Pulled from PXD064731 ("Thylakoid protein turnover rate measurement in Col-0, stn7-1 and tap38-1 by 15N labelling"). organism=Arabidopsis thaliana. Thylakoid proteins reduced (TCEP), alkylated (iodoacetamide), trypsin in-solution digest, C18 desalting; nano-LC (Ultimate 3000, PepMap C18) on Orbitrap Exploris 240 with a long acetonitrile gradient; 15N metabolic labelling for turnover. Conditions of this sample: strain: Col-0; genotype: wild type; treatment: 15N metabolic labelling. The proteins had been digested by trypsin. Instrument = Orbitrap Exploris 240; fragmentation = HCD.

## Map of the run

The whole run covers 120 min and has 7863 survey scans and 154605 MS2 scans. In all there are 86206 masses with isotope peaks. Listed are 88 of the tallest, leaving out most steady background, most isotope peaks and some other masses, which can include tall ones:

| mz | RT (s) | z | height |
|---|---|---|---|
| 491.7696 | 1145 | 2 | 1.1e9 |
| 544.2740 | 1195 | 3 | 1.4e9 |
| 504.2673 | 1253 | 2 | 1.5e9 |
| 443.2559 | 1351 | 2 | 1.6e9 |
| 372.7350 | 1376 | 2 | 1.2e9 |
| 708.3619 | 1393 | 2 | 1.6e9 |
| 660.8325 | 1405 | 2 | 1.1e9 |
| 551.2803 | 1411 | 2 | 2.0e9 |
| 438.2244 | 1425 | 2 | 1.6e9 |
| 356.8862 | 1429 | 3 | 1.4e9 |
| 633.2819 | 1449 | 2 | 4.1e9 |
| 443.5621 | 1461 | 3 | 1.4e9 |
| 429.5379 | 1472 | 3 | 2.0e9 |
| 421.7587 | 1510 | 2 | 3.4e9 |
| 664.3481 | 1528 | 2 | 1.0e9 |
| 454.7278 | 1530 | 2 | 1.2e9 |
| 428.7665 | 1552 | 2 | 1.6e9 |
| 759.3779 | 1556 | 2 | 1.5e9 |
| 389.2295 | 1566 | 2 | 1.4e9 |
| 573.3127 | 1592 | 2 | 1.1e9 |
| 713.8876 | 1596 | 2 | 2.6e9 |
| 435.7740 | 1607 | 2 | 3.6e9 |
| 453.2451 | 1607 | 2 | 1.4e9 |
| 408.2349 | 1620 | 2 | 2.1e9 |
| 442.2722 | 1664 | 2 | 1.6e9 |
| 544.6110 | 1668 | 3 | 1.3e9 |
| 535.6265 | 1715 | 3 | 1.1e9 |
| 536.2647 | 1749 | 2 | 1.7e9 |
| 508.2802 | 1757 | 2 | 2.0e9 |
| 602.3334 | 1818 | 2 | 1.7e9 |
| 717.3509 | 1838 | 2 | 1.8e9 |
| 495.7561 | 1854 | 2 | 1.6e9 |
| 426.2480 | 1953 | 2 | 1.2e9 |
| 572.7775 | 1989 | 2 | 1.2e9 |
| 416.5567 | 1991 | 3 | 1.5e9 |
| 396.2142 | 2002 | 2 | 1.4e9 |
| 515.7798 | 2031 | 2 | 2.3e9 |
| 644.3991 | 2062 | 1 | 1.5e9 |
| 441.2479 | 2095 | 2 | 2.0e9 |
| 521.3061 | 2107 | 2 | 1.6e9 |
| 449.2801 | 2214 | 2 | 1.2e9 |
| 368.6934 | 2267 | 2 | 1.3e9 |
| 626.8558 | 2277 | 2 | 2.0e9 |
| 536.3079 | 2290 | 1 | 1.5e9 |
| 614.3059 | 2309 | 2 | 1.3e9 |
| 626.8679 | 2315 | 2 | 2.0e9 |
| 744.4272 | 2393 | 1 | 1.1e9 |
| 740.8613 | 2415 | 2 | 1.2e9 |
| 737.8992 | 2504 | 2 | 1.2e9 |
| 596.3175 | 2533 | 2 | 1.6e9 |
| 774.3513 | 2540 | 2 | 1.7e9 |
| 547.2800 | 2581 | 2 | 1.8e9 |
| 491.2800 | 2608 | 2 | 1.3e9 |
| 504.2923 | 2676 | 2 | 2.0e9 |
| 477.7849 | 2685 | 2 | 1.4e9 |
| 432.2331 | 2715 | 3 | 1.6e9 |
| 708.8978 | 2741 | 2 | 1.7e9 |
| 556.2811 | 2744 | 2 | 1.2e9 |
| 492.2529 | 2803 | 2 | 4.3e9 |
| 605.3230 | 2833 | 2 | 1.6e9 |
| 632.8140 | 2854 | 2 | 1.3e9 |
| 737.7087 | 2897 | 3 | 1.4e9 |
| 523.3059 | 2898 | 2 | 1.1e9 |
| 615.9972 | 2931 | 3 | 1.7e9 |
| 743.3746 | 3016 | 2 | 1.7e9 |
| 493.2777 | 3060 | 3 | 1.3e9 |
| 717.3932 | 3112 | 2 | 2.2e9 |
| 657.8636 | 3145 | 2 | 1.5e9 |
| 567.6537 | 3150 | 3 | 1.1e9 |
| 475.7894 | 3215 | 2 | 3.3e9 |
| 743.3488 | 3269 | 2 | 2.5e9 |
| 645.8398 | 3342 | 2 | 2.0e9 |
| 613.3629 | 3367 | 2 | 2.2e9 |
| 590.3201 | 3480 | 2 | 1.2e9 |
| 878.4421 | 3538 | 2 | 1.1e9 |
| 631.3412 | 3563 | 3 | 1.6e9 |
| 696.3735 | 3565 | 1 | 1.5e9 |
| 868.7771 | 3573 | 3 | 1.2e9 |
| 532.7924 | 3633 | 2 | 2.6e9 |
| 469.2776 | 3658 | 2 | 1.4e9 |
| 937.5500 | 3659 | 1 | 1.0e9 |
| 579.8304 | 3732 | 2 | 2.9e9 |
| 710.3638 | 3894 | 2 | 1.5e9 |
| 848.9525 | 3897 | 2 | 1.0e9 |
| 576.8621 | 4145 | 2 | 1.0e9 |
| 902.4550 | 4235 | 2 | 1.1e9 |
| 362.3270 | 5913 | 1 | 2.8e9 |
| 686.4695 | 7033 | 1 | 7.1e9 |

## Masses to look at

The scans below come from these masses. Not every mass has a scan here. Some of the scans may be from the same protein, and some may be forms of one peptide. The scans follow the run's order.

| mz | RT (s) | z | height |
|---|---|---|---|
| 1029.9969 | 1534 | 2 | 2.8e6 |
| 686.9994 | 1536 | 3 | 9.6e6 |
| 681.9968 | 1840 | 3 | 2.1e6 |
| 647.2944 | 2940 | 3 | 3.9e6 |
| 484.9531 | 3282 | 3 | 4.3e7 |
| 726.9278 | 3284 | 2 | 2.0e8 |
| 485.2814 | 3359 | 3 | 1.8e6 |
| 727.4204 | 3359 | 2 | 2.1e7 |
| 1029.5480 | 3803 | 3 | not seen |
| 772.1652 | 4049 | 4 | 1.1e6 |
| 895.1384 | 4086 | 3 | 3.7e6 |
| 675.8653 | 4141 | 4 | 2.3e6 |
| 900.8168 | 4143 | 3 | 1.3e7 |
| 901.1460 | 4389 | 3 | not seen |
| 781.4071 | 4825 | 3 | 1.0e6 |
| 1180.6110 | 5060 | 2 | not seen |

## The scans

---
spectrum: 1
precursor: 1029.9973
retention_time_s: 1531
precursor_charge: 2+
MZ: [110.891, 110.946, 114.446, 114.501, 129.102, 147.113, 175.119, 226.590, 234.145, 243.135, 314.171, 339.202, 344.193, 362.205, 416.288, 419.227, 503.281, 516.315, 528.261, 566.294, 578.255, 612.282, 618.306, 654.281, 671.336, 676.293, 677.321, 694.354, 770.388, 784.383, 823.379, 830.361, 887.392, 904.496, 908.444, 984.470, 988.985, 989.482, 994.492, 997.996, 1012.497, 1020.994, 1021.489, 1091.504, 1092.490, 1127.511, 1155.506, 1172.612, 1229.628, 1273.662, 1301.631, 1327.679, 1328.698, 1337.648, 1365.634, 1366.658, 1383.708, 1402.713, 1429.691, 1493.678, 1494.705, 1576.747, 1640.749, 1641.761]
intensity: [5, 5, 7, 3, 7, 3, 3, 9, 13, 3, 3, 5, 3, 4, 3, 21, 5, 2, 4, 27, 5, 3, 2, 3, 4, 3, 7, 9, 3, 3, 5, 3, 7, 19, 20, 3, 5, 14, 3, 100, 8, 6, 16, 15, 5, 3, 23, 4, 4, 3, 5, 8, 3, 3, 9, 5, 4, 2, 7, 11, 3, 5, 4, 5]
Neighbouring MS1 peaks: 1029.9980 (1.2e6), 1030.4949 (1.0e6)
Best hit: RSGGGM[Oxidation]GGPGGPGNPLQFGQSK (confidence 0.90)
Fragment annotation:
y1-H2O: 129.102
y1: 147.113
y2: 234.145
int(PLQ): 339.202
y3-H2O: 344.193
y3: 362.205
y4: 419.227
y5: 566.294
b14^2+: 578.255
b8: 676.293
y6-NH3: 677.321
y6: 694.354
b11-CH4SO: 823.379
b10: 830.361
b11: 887.392
y8: 904.496
parent-CH4SO^2+: 997.996
parent-H2O^2+: 1020.994
parent-NH3^2+: 1021.489
b14-CH4SO: 1091.504
a14: 1127.511
b14: 1155.506
y11: 1172.612
y12: 1229.628
b16-CH4SO: 1301.631
a16: 1337.648
b16: 1365.634
y14-NH3: 1366.658
y14: 1383.708
b17-CH4SO: 1429.691
b17: 1493.678
b18: 1640.749
b18 iso1: 1641.761

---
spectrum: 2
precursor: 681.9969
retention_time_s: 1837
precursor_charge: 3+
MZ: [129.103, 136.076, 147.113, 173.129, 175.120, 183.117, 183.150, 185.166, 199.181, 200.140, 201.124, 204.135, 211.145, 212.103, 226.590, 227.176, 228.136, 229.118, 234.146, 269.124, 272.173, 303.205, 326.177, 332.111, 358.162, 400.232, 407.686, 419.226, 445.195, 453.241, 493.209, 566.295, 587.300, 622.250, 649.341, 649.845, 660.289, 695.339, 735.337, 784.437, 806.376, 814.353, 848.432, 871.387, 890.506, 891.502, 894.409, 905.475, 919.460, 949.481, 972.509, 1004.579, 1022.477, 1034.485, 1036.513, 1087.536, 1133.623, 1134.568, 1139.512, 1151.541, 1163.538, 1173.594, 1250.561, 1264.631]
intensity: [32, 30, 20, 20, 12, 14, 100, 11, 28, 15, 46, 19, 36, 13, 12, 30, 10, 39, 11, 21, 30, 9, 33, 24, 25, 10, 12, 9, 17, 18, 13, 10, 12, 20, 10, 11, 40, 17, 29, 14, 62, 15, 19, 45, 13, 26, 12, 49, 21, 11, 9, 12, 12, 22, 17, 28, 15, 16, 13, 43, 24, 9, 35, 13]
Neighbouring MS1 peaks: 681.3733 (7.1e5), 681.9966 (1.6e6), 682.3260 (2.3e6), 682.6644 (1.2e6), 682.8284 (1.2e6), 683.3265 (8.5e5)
Compared with scan 1, the neutral mass is about 15.01 Da lighter. Shared peaks include that scan's y1, y2, y4 and y5.
Best hit: RSGGGMGGPGGPGNPLQ[Deamidated]FGQSK (confidence 0.90)
Fragment annotation:
y1-H2O: 129.103
y1: 147.113
int(GGP): 212.103
y2: 234.146
int(PGN): 269.124
b10^2+: 407.686
y4: 419.226
y8^2+: 453.241
y5: 566.295
y11^2+: 587.300
b8: 660.289
y6: 695.339
b11: 871.387
y8: 905.475
b14: 1139.512
y11: 1173.594

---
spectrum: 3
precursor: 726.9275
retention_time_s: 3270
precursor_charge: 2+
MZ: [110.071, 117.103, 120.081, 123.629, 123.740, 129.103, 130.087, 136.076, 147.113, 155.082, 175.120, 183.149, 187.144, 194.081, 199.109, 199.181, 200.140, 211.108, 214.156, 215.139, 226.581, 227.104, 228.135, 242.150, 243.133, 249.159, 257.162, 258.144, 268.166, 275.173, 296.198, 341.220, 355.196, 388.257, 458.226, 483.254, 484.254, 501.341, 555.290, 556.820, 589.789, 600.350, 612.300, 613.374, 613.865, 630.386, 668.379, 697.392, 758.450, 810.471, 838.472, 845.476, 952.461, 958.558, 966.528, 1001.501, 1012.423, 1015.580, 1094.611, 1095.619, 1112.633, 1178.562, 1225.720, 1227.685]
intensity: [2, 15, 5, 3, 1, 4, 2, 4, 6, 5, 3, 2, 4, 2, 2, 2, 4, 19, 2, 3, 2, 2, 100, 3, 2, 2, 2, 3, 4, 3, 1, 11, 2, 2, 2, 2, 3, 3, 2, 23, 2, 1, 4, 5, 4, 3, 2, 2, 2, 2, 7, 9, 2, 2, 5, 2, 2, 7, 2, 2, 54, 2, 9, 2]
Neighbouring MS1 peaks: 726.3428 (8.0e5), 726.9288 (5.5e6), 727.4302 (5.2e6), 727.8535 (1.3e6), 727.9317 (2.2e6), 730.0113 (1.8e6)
Best hit: VQLPGLSQELLQK (confidence 0.99)
Fragment annotation:
y1-H2O: 129.103
y1-NH3: 130.087
y1: 147.113
int(PG): 155.082
a2: 200.140
b2-NH3: 211.108
int(QL-CO): 214.156
int(EL-CO): 215.139
b2: 228.135
int(QL): 242.150
int(EL): 243.133
y2-H2O: 257.162
y2-NH3: 258.144
int(LPG): 268.166
y2: 275.173
b3: 341.220
int(PGLS): 355.196
y3: 388.257
int(LSQE): 458.226
y4: 501.341
y10^2+: 556.820
int(PGLSQE): 612.300
y5: 630.386
y6: 758.450
y7: 845.476
y8: 958.558
y9: 1015.580
y10: 1112.633
y11: 1225.720

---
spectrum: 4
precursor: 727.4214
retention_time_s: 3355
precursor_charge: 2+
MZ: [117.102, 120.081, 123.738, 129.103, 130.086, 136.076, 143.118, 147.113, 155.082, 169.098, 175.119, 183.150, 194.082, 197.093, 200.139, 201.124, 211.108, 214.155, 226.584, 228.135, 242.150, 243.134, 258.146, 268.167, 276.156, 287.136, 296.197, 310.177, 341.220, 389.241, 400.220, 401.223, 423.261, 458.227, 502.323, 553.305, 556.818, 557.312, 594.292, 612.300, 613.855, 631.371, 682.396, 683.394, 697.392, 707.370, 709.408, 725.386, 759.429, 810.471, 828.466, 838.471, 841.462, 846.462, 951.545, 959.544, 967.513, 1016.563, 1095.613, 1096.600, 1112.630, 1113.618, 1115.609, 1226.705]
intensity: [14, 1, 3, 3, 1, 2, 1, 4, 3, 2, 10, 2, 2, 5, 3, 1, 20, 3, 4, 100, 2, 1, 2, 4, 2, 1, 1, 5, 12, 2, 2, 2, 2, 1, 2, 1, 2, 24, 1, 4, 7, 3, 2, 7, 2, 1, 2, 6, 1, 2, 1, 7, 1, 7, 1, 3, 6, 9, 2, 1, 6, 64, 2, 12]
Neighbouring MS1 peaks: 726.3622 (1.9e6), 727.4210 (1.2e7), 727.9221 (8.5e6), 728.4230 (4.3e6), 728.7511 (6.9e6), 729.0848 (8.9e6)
Against scan 3, the neutral mass is about 0.99 Da heavier. The peaks in common include scan 3's b2, b3 and y1. Moved by the same mass: that scan's y2 to 276.156, y3 to 389.241, y4 to 502.323, y5 to 631.371, y6 to 759.429.
Best hit: VQLPGLSQELLQ[Deamidated]K (confidence 0.99)
Fragment annotation:
y1-H2O: 129.103
y1-NH3: 130.086
y1: 147.113
int(PG): 155.082
a2: 200.139
int(LS): 201.124
b2-NH3: 211.108
int(QL-CO): 214.155
b2: 228.135
int(QL): 242.150
int(EL): 243.134
y2-H2O: 258.146
int(LPG): 268.167
y2: 276.156
b3: 341.220
y3: 389.241
int(LSQE): 458.227
y4: 502.323
y10^2+: 557.312
int(PGLSQE): 612.300
y11^2+: 613.855
y5: 631.371
y6: 759.429
y7: 846.462
y8: 959.544
y9: 1016.563
y10-H2O: 1095.613
y10-NH3: 1096.600
y10: 1113.618
y11: 1226.705

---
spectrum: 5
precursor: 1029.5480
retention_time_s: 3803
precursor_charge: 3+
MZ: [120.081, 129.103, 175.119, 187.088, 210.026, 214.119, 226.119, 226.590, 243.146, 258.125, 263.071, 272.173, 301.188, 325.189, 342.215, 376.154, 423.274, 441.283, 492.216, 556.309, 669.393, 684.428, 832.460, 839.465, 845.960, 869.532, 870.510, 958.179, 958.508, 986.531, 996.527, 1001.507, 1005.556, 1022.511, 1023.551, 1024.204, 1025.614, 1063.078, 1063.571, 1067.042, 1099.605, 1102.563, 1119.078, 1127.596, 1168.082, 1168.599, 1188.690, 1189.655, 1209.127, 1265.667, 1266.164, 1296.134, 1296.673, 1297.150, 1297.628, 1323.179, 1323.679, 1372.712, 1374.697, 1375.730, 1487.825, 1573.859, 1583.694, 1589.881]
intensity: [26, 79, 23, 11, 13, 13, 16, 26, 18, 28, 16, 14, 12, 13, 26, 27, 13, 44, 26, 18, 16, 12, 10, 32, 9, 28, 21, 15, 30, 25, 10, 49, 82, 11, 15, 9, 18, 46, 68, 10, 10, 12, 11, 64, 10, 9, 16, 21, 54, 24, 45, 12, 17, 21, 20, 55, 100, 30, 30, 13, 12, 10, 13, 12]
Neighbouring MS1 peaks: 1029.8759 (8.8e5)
Best hit: VNKVDLYEN[Deamidated]GTIAIVEAVSPELGNRVER as its M+1 isotope (confidence 0.90)
Fragment annotation:
y1: 175.119
b2: 214.119
b3-NH3: 325.189
b3: 342.215
b4-H2O: 423.274
b4: 441.283
b5: 556.309
b6: 669.393
b7: 832.460
y26^3+: 958.179
y26^3+ iso1: 958.508
y19^2+: 1005.556
y20^2+: 1063.078
y20^2+ iso1: 1063.571
y21-NH3^2+: 1119.078
y21^2+: 1127.596
y22^2+: 1209.127
y23^2+: 1265.667
y23^2+ iso1: 1266.164
y24^2+: 1323.179
y24^2+ iso1: 1323.679
y25^2+: 1372.712

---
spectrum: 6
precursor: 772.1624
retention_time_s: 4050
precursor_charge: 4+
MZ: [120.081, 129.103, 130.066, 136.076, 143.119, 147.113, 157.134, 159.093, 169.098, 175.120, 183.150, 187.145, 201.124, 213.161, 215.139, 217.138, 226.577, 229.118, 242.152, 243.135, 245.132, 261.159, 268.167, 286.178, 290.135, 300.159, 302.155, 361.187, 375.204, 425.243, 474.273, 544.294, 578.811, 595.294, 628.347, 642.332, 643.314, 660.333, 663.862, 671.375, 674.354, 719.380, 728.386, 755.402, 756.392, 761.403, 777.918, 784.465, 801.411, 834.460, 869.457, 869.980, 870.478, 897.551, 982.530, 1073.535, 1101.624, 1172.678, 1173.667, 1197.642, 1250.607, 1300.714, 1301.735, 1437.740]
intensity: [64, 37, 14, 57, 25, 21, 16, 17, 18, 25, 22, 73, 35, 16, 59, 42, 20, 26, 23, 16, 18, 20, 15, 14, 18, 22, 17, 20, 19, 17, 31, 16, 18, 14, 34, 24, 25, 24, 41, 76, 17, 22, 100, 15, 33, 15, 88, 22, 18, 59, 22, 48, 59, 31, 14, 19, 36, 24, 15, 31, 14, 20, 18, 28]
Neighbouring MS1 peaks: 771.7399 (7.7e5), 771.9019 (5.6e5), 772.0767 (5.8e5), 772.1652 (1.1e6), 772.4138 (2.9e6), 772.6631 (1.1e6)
Best hit: VNKVDLYEN[Deamidated]GTIAIVEAVSPELGNRVER (confidence 0.60); VN[Deamidated]KVDLYENGTIAIVEAVSPELGNRVER (confidence 0.15)
The site of the modification is ambiguous.
Fragment annotation for the first candidate:
immonium Y: 136.076
y1: 175.120
int(TIA-H2O): 268.167
int(TIA): 286.178
int(VEA): 300.159
y10^2+: 578.811
y11^2+: 628.347
y12^2+: 663.862
b12^2+: 674.354
y13-H2O^2+: 719.380
y13^2+: 728.386
y14^2+: 777.918
y15^2+: 834.460
y16^2+: 869.980
y16^2+ iso1: 870.478
y13-H2O: 1437.740

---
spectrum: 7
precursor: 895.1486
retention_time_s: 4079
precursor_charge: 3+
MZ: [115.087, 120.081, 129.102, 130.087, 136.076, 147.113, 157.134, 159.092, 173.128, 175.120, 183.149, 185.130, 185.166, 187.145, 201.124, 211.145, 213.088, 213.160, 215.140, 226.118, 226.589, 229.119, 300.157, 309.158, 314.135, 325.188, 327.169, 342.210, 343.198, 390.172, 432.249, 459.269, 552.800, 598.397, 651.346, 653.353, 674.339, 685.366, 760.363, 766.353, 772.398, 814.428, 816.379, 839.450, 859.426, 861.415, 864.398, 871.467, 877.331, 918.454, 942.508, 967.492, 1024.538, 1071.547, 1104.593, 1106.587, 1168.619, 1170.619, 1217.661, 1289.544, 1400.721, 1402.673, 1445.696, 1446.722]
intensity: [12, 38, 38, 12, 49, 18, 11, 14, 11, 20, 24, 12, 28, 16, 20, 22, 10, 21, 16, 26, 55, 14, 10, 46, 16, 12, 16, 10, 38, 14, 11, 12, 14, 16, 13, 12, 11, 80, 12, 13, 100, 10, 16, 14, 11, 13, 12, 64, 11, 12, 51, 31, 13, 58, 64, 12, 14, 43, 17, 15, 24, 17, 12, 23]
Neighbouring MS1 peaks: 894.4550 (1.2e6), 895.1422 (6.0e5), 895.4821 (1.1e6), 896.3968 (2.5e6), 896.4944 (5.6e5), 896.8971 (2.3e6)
Best hit: VNKVDLYEN[Ammonia-loss]GTIAIVEAVSPELGNR (confidence 0.20); VN[Ammonia-loss]KVDLYENGTIAIVEAVSPELGNR (confidence 0.15)
The site of the modification is ambiguous.
Fragment annotation for the first candidate:
immonium Y: 136.076
y1: 175.120
int(VEA): 300.157
int(SPE): 314.135
b3-NH3: 325.188
int(KVD): 343.198
y4: 459.269
y6: 685.366
y7: 772.398
y8: 871.467
y9: 942.508
y10: 1071.547
y11: 1170.619
b13: 1400.721

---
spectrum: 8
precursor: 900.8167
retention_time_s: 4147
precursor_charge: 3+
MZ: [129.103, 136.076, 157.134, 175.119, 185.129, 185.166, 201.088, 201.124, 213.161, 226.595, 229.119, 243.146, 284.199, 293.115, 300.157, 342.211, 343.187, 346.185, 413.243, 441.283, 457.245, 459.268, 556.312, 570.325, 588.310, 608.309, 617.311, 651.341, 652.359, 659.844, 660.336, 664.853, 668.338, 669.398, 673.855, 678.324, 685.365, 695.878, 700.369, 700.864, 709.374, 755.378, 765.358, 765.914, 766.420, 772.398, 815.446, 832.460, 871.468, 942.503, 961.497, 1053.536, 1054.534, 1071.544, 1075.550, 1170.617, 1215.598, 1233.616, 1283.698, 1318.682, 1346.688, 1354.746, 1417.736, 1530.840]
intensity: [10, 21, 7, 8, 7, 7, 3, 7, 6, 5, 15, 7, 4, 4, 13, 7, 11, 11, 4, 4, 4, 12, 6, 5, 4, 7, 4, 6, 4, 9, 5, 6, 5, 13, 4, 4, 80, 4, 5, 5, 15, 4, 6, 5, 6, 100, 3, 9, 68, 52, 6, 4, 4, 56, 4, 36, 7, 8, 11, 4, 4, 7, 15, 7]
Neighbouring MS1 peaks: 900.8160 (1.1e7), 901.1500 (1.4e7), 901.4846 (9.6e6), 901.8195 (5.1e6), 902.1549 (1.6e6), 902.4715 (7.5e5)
Best hit: VNKVDLYENGTIAIVEAVSPELGNR (confidence 0.99)
Fragment annotation:
immonium Y: 136.076
int(IA-CO): 157.134
y1: 175.119
int(IA): 185.129
int(IV-CO): 185.166
int(EA): 201.088
int(DL-CO): 201.124
int(IV): 213.161
int(DL): 229.119
int(NK): 243.146
int(AIV): 284.199
int(YE): 293.115
int(VEA): 300.157
b3: 342.211
y6^2+: 343.187
y3: 346.185
int(AIVE): 413.243
b4: 441.283
int(NKVD): 457.245
y4: 459.268
b5: 556.312
y5: 588.310
b11-H2O^2+: 608.309
b11^2+: 617.311
b12-H2O^2+: 664.853
y6-NH3: 668.338
b6: 669.398
b12^2+: 673.855
y6: 685.365
b13-H2O^2+: 700.369
b13-NH3^2+: 700.864
b13^2+: 709.374
y7-NH3: 755.378
b14^2+: 765.914
b14^2+ iso1: 766.420
y7: 772.398
b15^2+: 815.446
b7: 832.460
y8: 871.468
y9: 942.503
b8: 961.497
y10-H2O: 1053.536
y10-H2O iso1: 1054.534
y10: 1071.544
b9: 1075.550
y11: 1170.617
b11-H2O: 1215.598
b11: 1233.616
y12: 1283.698
b12: 1346.688
y13: 1354.746
b13: 1417.736

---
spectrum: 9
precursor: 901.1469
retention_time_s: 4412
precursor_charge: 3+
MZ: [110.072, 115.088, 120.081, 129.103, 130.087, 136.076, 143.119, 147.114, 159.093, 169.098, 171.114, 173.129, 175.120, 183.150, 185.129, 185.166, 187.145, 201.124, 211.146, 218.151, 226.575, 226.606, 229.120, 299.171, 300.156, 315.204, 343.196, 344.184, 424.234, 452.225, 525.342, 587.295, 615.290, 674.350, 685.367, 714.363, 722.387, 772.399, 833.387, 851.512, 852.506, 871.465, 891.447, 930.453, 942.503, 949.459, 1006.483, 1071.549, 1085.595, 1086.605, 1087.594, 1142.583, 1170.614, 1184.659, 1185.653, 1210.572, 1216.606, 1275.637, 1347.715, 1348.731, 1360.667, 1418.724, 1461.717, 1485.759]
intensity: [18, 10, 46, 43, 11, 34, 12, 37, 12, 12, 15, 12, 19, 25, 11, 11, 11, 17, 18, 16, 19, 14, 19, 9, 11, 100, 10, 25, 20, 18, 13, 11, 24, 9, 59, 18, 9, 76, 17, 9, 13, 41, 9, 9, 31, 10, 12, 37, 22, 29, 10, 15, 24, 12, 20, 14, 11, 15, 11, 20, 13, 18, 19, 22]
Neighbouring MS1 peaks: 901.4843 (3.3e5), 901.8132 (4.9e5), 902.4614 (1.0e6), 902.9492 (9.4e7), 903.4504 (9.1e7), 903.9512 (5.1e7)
Compared with scan 8, the neutral mass is about 0.99 Da heavier. Recurring here: scan 8's y1, y6, y7, y8, y9, y10 and y11. Shifted by that mass, divided by the ion's charge: that scan's b3 to 343.196, b12^2+ to 674.350, b13 to 1418.724.
Best hit: VN[Deamidated]KVDLYENGTIAIVEAVSPELGNR (confidence 0.50); VNKVDLYEN[Deamidated]GTIAIVEAVSPELGNR (confidence 0.35)
The site of the modification is ambiguous.
Fragment annotation for the first candidate:
immonium Y: 136.076
y1: 175.120
int(VEA): 300.156
a3: 315.204
b3: 343.196
b12^2+: 674.350
y6: 685.367
y7: 772.399
y8: 871.465
y9: 942.503
y10: 1071.549
y11: 1170.614
b11-H2O: 1216.606
b13: 1418.724

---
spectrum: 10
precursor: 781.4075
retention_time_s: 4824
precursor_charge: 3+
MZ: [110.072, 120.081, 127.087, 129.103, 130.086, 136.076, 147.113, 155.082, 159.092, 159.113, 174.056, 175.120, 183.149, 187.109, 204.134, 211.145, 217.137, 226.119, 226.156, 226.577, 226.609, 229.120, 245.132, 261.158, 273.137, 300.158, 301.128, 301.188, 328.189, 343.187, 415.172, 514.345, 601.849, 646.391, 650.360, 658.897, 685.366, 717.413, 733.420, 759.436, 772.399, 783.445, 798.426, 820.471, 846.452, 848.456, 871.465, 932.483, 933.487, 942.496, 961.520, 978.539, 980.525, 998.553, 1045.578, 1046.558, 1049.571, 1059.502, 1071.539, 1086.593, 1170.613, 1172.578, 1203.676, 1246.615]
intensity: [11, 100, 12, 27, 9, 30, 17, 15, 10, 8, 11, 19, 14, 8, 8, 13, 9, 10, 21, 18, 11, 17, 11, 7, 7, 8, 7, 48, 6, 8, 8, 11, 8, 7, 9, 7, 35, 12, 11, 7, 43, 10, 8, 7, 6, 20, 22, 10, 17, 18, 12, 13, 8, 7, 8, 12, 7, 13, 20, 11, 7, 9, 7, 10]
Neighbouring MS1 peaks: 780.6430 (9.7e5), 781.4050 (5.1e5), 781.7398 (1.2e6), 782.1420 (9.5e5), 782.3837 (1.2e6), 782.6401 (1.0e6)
Best hit: VDLYEN[Ammonia-loss]GTIAIVEAVSPELGNR (confidence 0.35)
Fragment annotation:
immonium Y: 136.076
y1: 175.120
a2: 187.109
int(VEA): 300.158
b3: 328.189
y6^2+: 343.187
y6: 685.366
y7: 772.399
y8: 871.465
y9: 942.496
b10: 1059.502
y10: 1071.539
y11: 1170.613
b11: 1172.578

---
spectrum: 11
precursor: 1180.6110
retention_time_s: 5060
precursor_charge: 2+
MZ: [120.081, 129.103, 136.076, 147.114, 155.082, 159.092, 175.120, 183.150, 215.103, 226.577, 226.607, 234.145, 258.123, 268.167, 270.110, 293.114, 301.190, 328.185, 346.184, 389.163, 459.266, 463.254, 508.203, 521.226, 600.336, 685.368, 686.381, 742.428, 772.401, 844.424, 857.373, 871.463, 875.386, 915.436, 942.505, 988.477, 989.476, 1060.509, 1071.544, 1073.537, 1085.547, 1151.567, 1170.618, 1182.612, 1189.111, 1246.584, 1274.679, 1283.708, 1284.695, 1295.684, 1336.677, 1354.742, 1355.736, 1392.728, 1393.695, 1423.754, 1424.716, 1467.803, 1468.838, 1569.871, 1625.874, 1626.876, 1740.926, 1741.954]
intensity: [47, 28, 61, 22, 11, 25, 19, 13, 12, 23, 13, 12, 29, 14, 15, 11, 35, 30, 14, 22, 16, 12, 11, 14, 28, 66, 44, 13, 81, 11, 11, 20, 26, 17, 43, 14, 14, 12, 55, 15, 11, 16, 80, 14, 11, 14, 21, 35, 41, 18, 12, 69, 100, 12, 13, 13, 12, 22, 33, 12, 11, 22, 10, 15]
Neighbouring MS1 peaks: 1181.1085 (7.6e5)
Against scan 8, the neutral mass is about 340.22 Da lighter. The peaks in common include that scan's y6, y7, y8, y9, y10, y11, y12 and y13.
Best hit: VDLYEN[Deamidated]GTIAIVEAVSPELGNR (confidence 0.75)
Fragment annotation:
immonium Y: 136.076
y1: 175.120
b2: 215.103
int(YE): 293.114
b3: 328.185
y3: 346.184
y4: 459.266
int(DLYE): 521.226
y6: 685.368
y7: 772.401
y8: 871.463
b8-H2O: 875.386
y9: 942.505
b9-H2O: 988.477
b9-H2O iso1: 989.476
y10: 1071.544
y20^2+: 1073.537
y11: 1170.618
y12: 1283.708
y13: 1354.742
y13 iso1: 1355.736
y14: 1467.803
y16: 1625.874
y17: 1740.926

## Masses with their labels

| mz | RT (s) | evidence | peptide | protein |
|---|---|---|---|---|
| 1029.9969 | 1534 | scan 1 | RSGGGM[Oxidation]GGPGGPGNPLQFGQSK | FTSH2 |
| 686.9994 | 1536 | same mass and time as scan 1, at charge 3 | RSGGGM[Oxidation]GGPGGPGNPLQFGQSK | FTSH2 |
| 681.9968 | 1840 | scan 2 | RSGGGMGGPGGPGNPLQ[Deamidated]FGQSK | FTSH2 |
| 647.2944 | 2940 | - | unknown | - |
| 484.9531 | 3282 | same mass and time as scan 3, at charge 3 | VQLPGLSQELLQK | FTSH2 (or a close relative) |
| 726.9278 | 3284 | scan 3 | VQLPGLSQELLQK | FTSH2 (or a close relative) |
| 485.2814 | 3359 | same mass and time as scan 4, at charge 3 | VQLPGLSQELLQ[Deamidated]K | FTSH2 (or a close relative) |
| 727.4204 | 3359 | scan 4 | VQLPGLSQELLQ[Deamidated]K | FTSH2 (or a close relative) |
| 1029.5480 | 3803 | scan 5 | VNKVDLYEN[Deamidated]GTIAIVEAVSPELGNRVER as its M+1 isotope | FTSH2 |
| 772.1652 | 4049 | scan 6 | VNKVDLYEN[Deamidated]GTIAIVEAVSPELGNRVER (uncertain) | FTSH2, if the peptide is right |
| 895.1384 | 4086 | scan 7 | VNKVDLYEN[Ammonia-loss]GTIAIVEAVSPELGNR (only a guess) | FTSH2, if the peptide is right |
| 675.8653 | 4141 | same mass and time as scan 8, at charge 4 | VNKVDLYENGTIAIVEAVSPELGNR | FTSH2 |
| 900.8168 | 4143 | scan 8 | VNKVDLYENGTIAIVEAVSPELGNR | FTSH2 |
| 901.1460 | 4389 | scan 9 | VN[Deamidated]KVDLYENGTIAIVEAVSPELGNR (site uncertain) | FTSH2 |
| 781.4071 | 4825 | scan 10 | VDLYEN[Ammonia-loss]GTIAIVEAVSPELGNR (only a guess) | FTSH2 (or a close relative), if the peptide is right |
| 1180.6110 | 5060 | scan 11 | VDLYEN[Deamidated]GTIAIVEAVSPELGNR (uncertain) | FTSH2 (or a close relative), if the peptide is right |

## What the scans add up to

- Scans 1, 2, 3, 4, 5, 8 and 9: 4 peptides of ATP-dependent zinc metalloprotease FTSH 2, chloroplastic (FTSH2, O80860). These scans cover residues 106-133, 136-148 and 192-213 of its 695 residues. 1 of the peptides could also come from a close relative. Scans 6, 7, 10 and 11 may belong here too.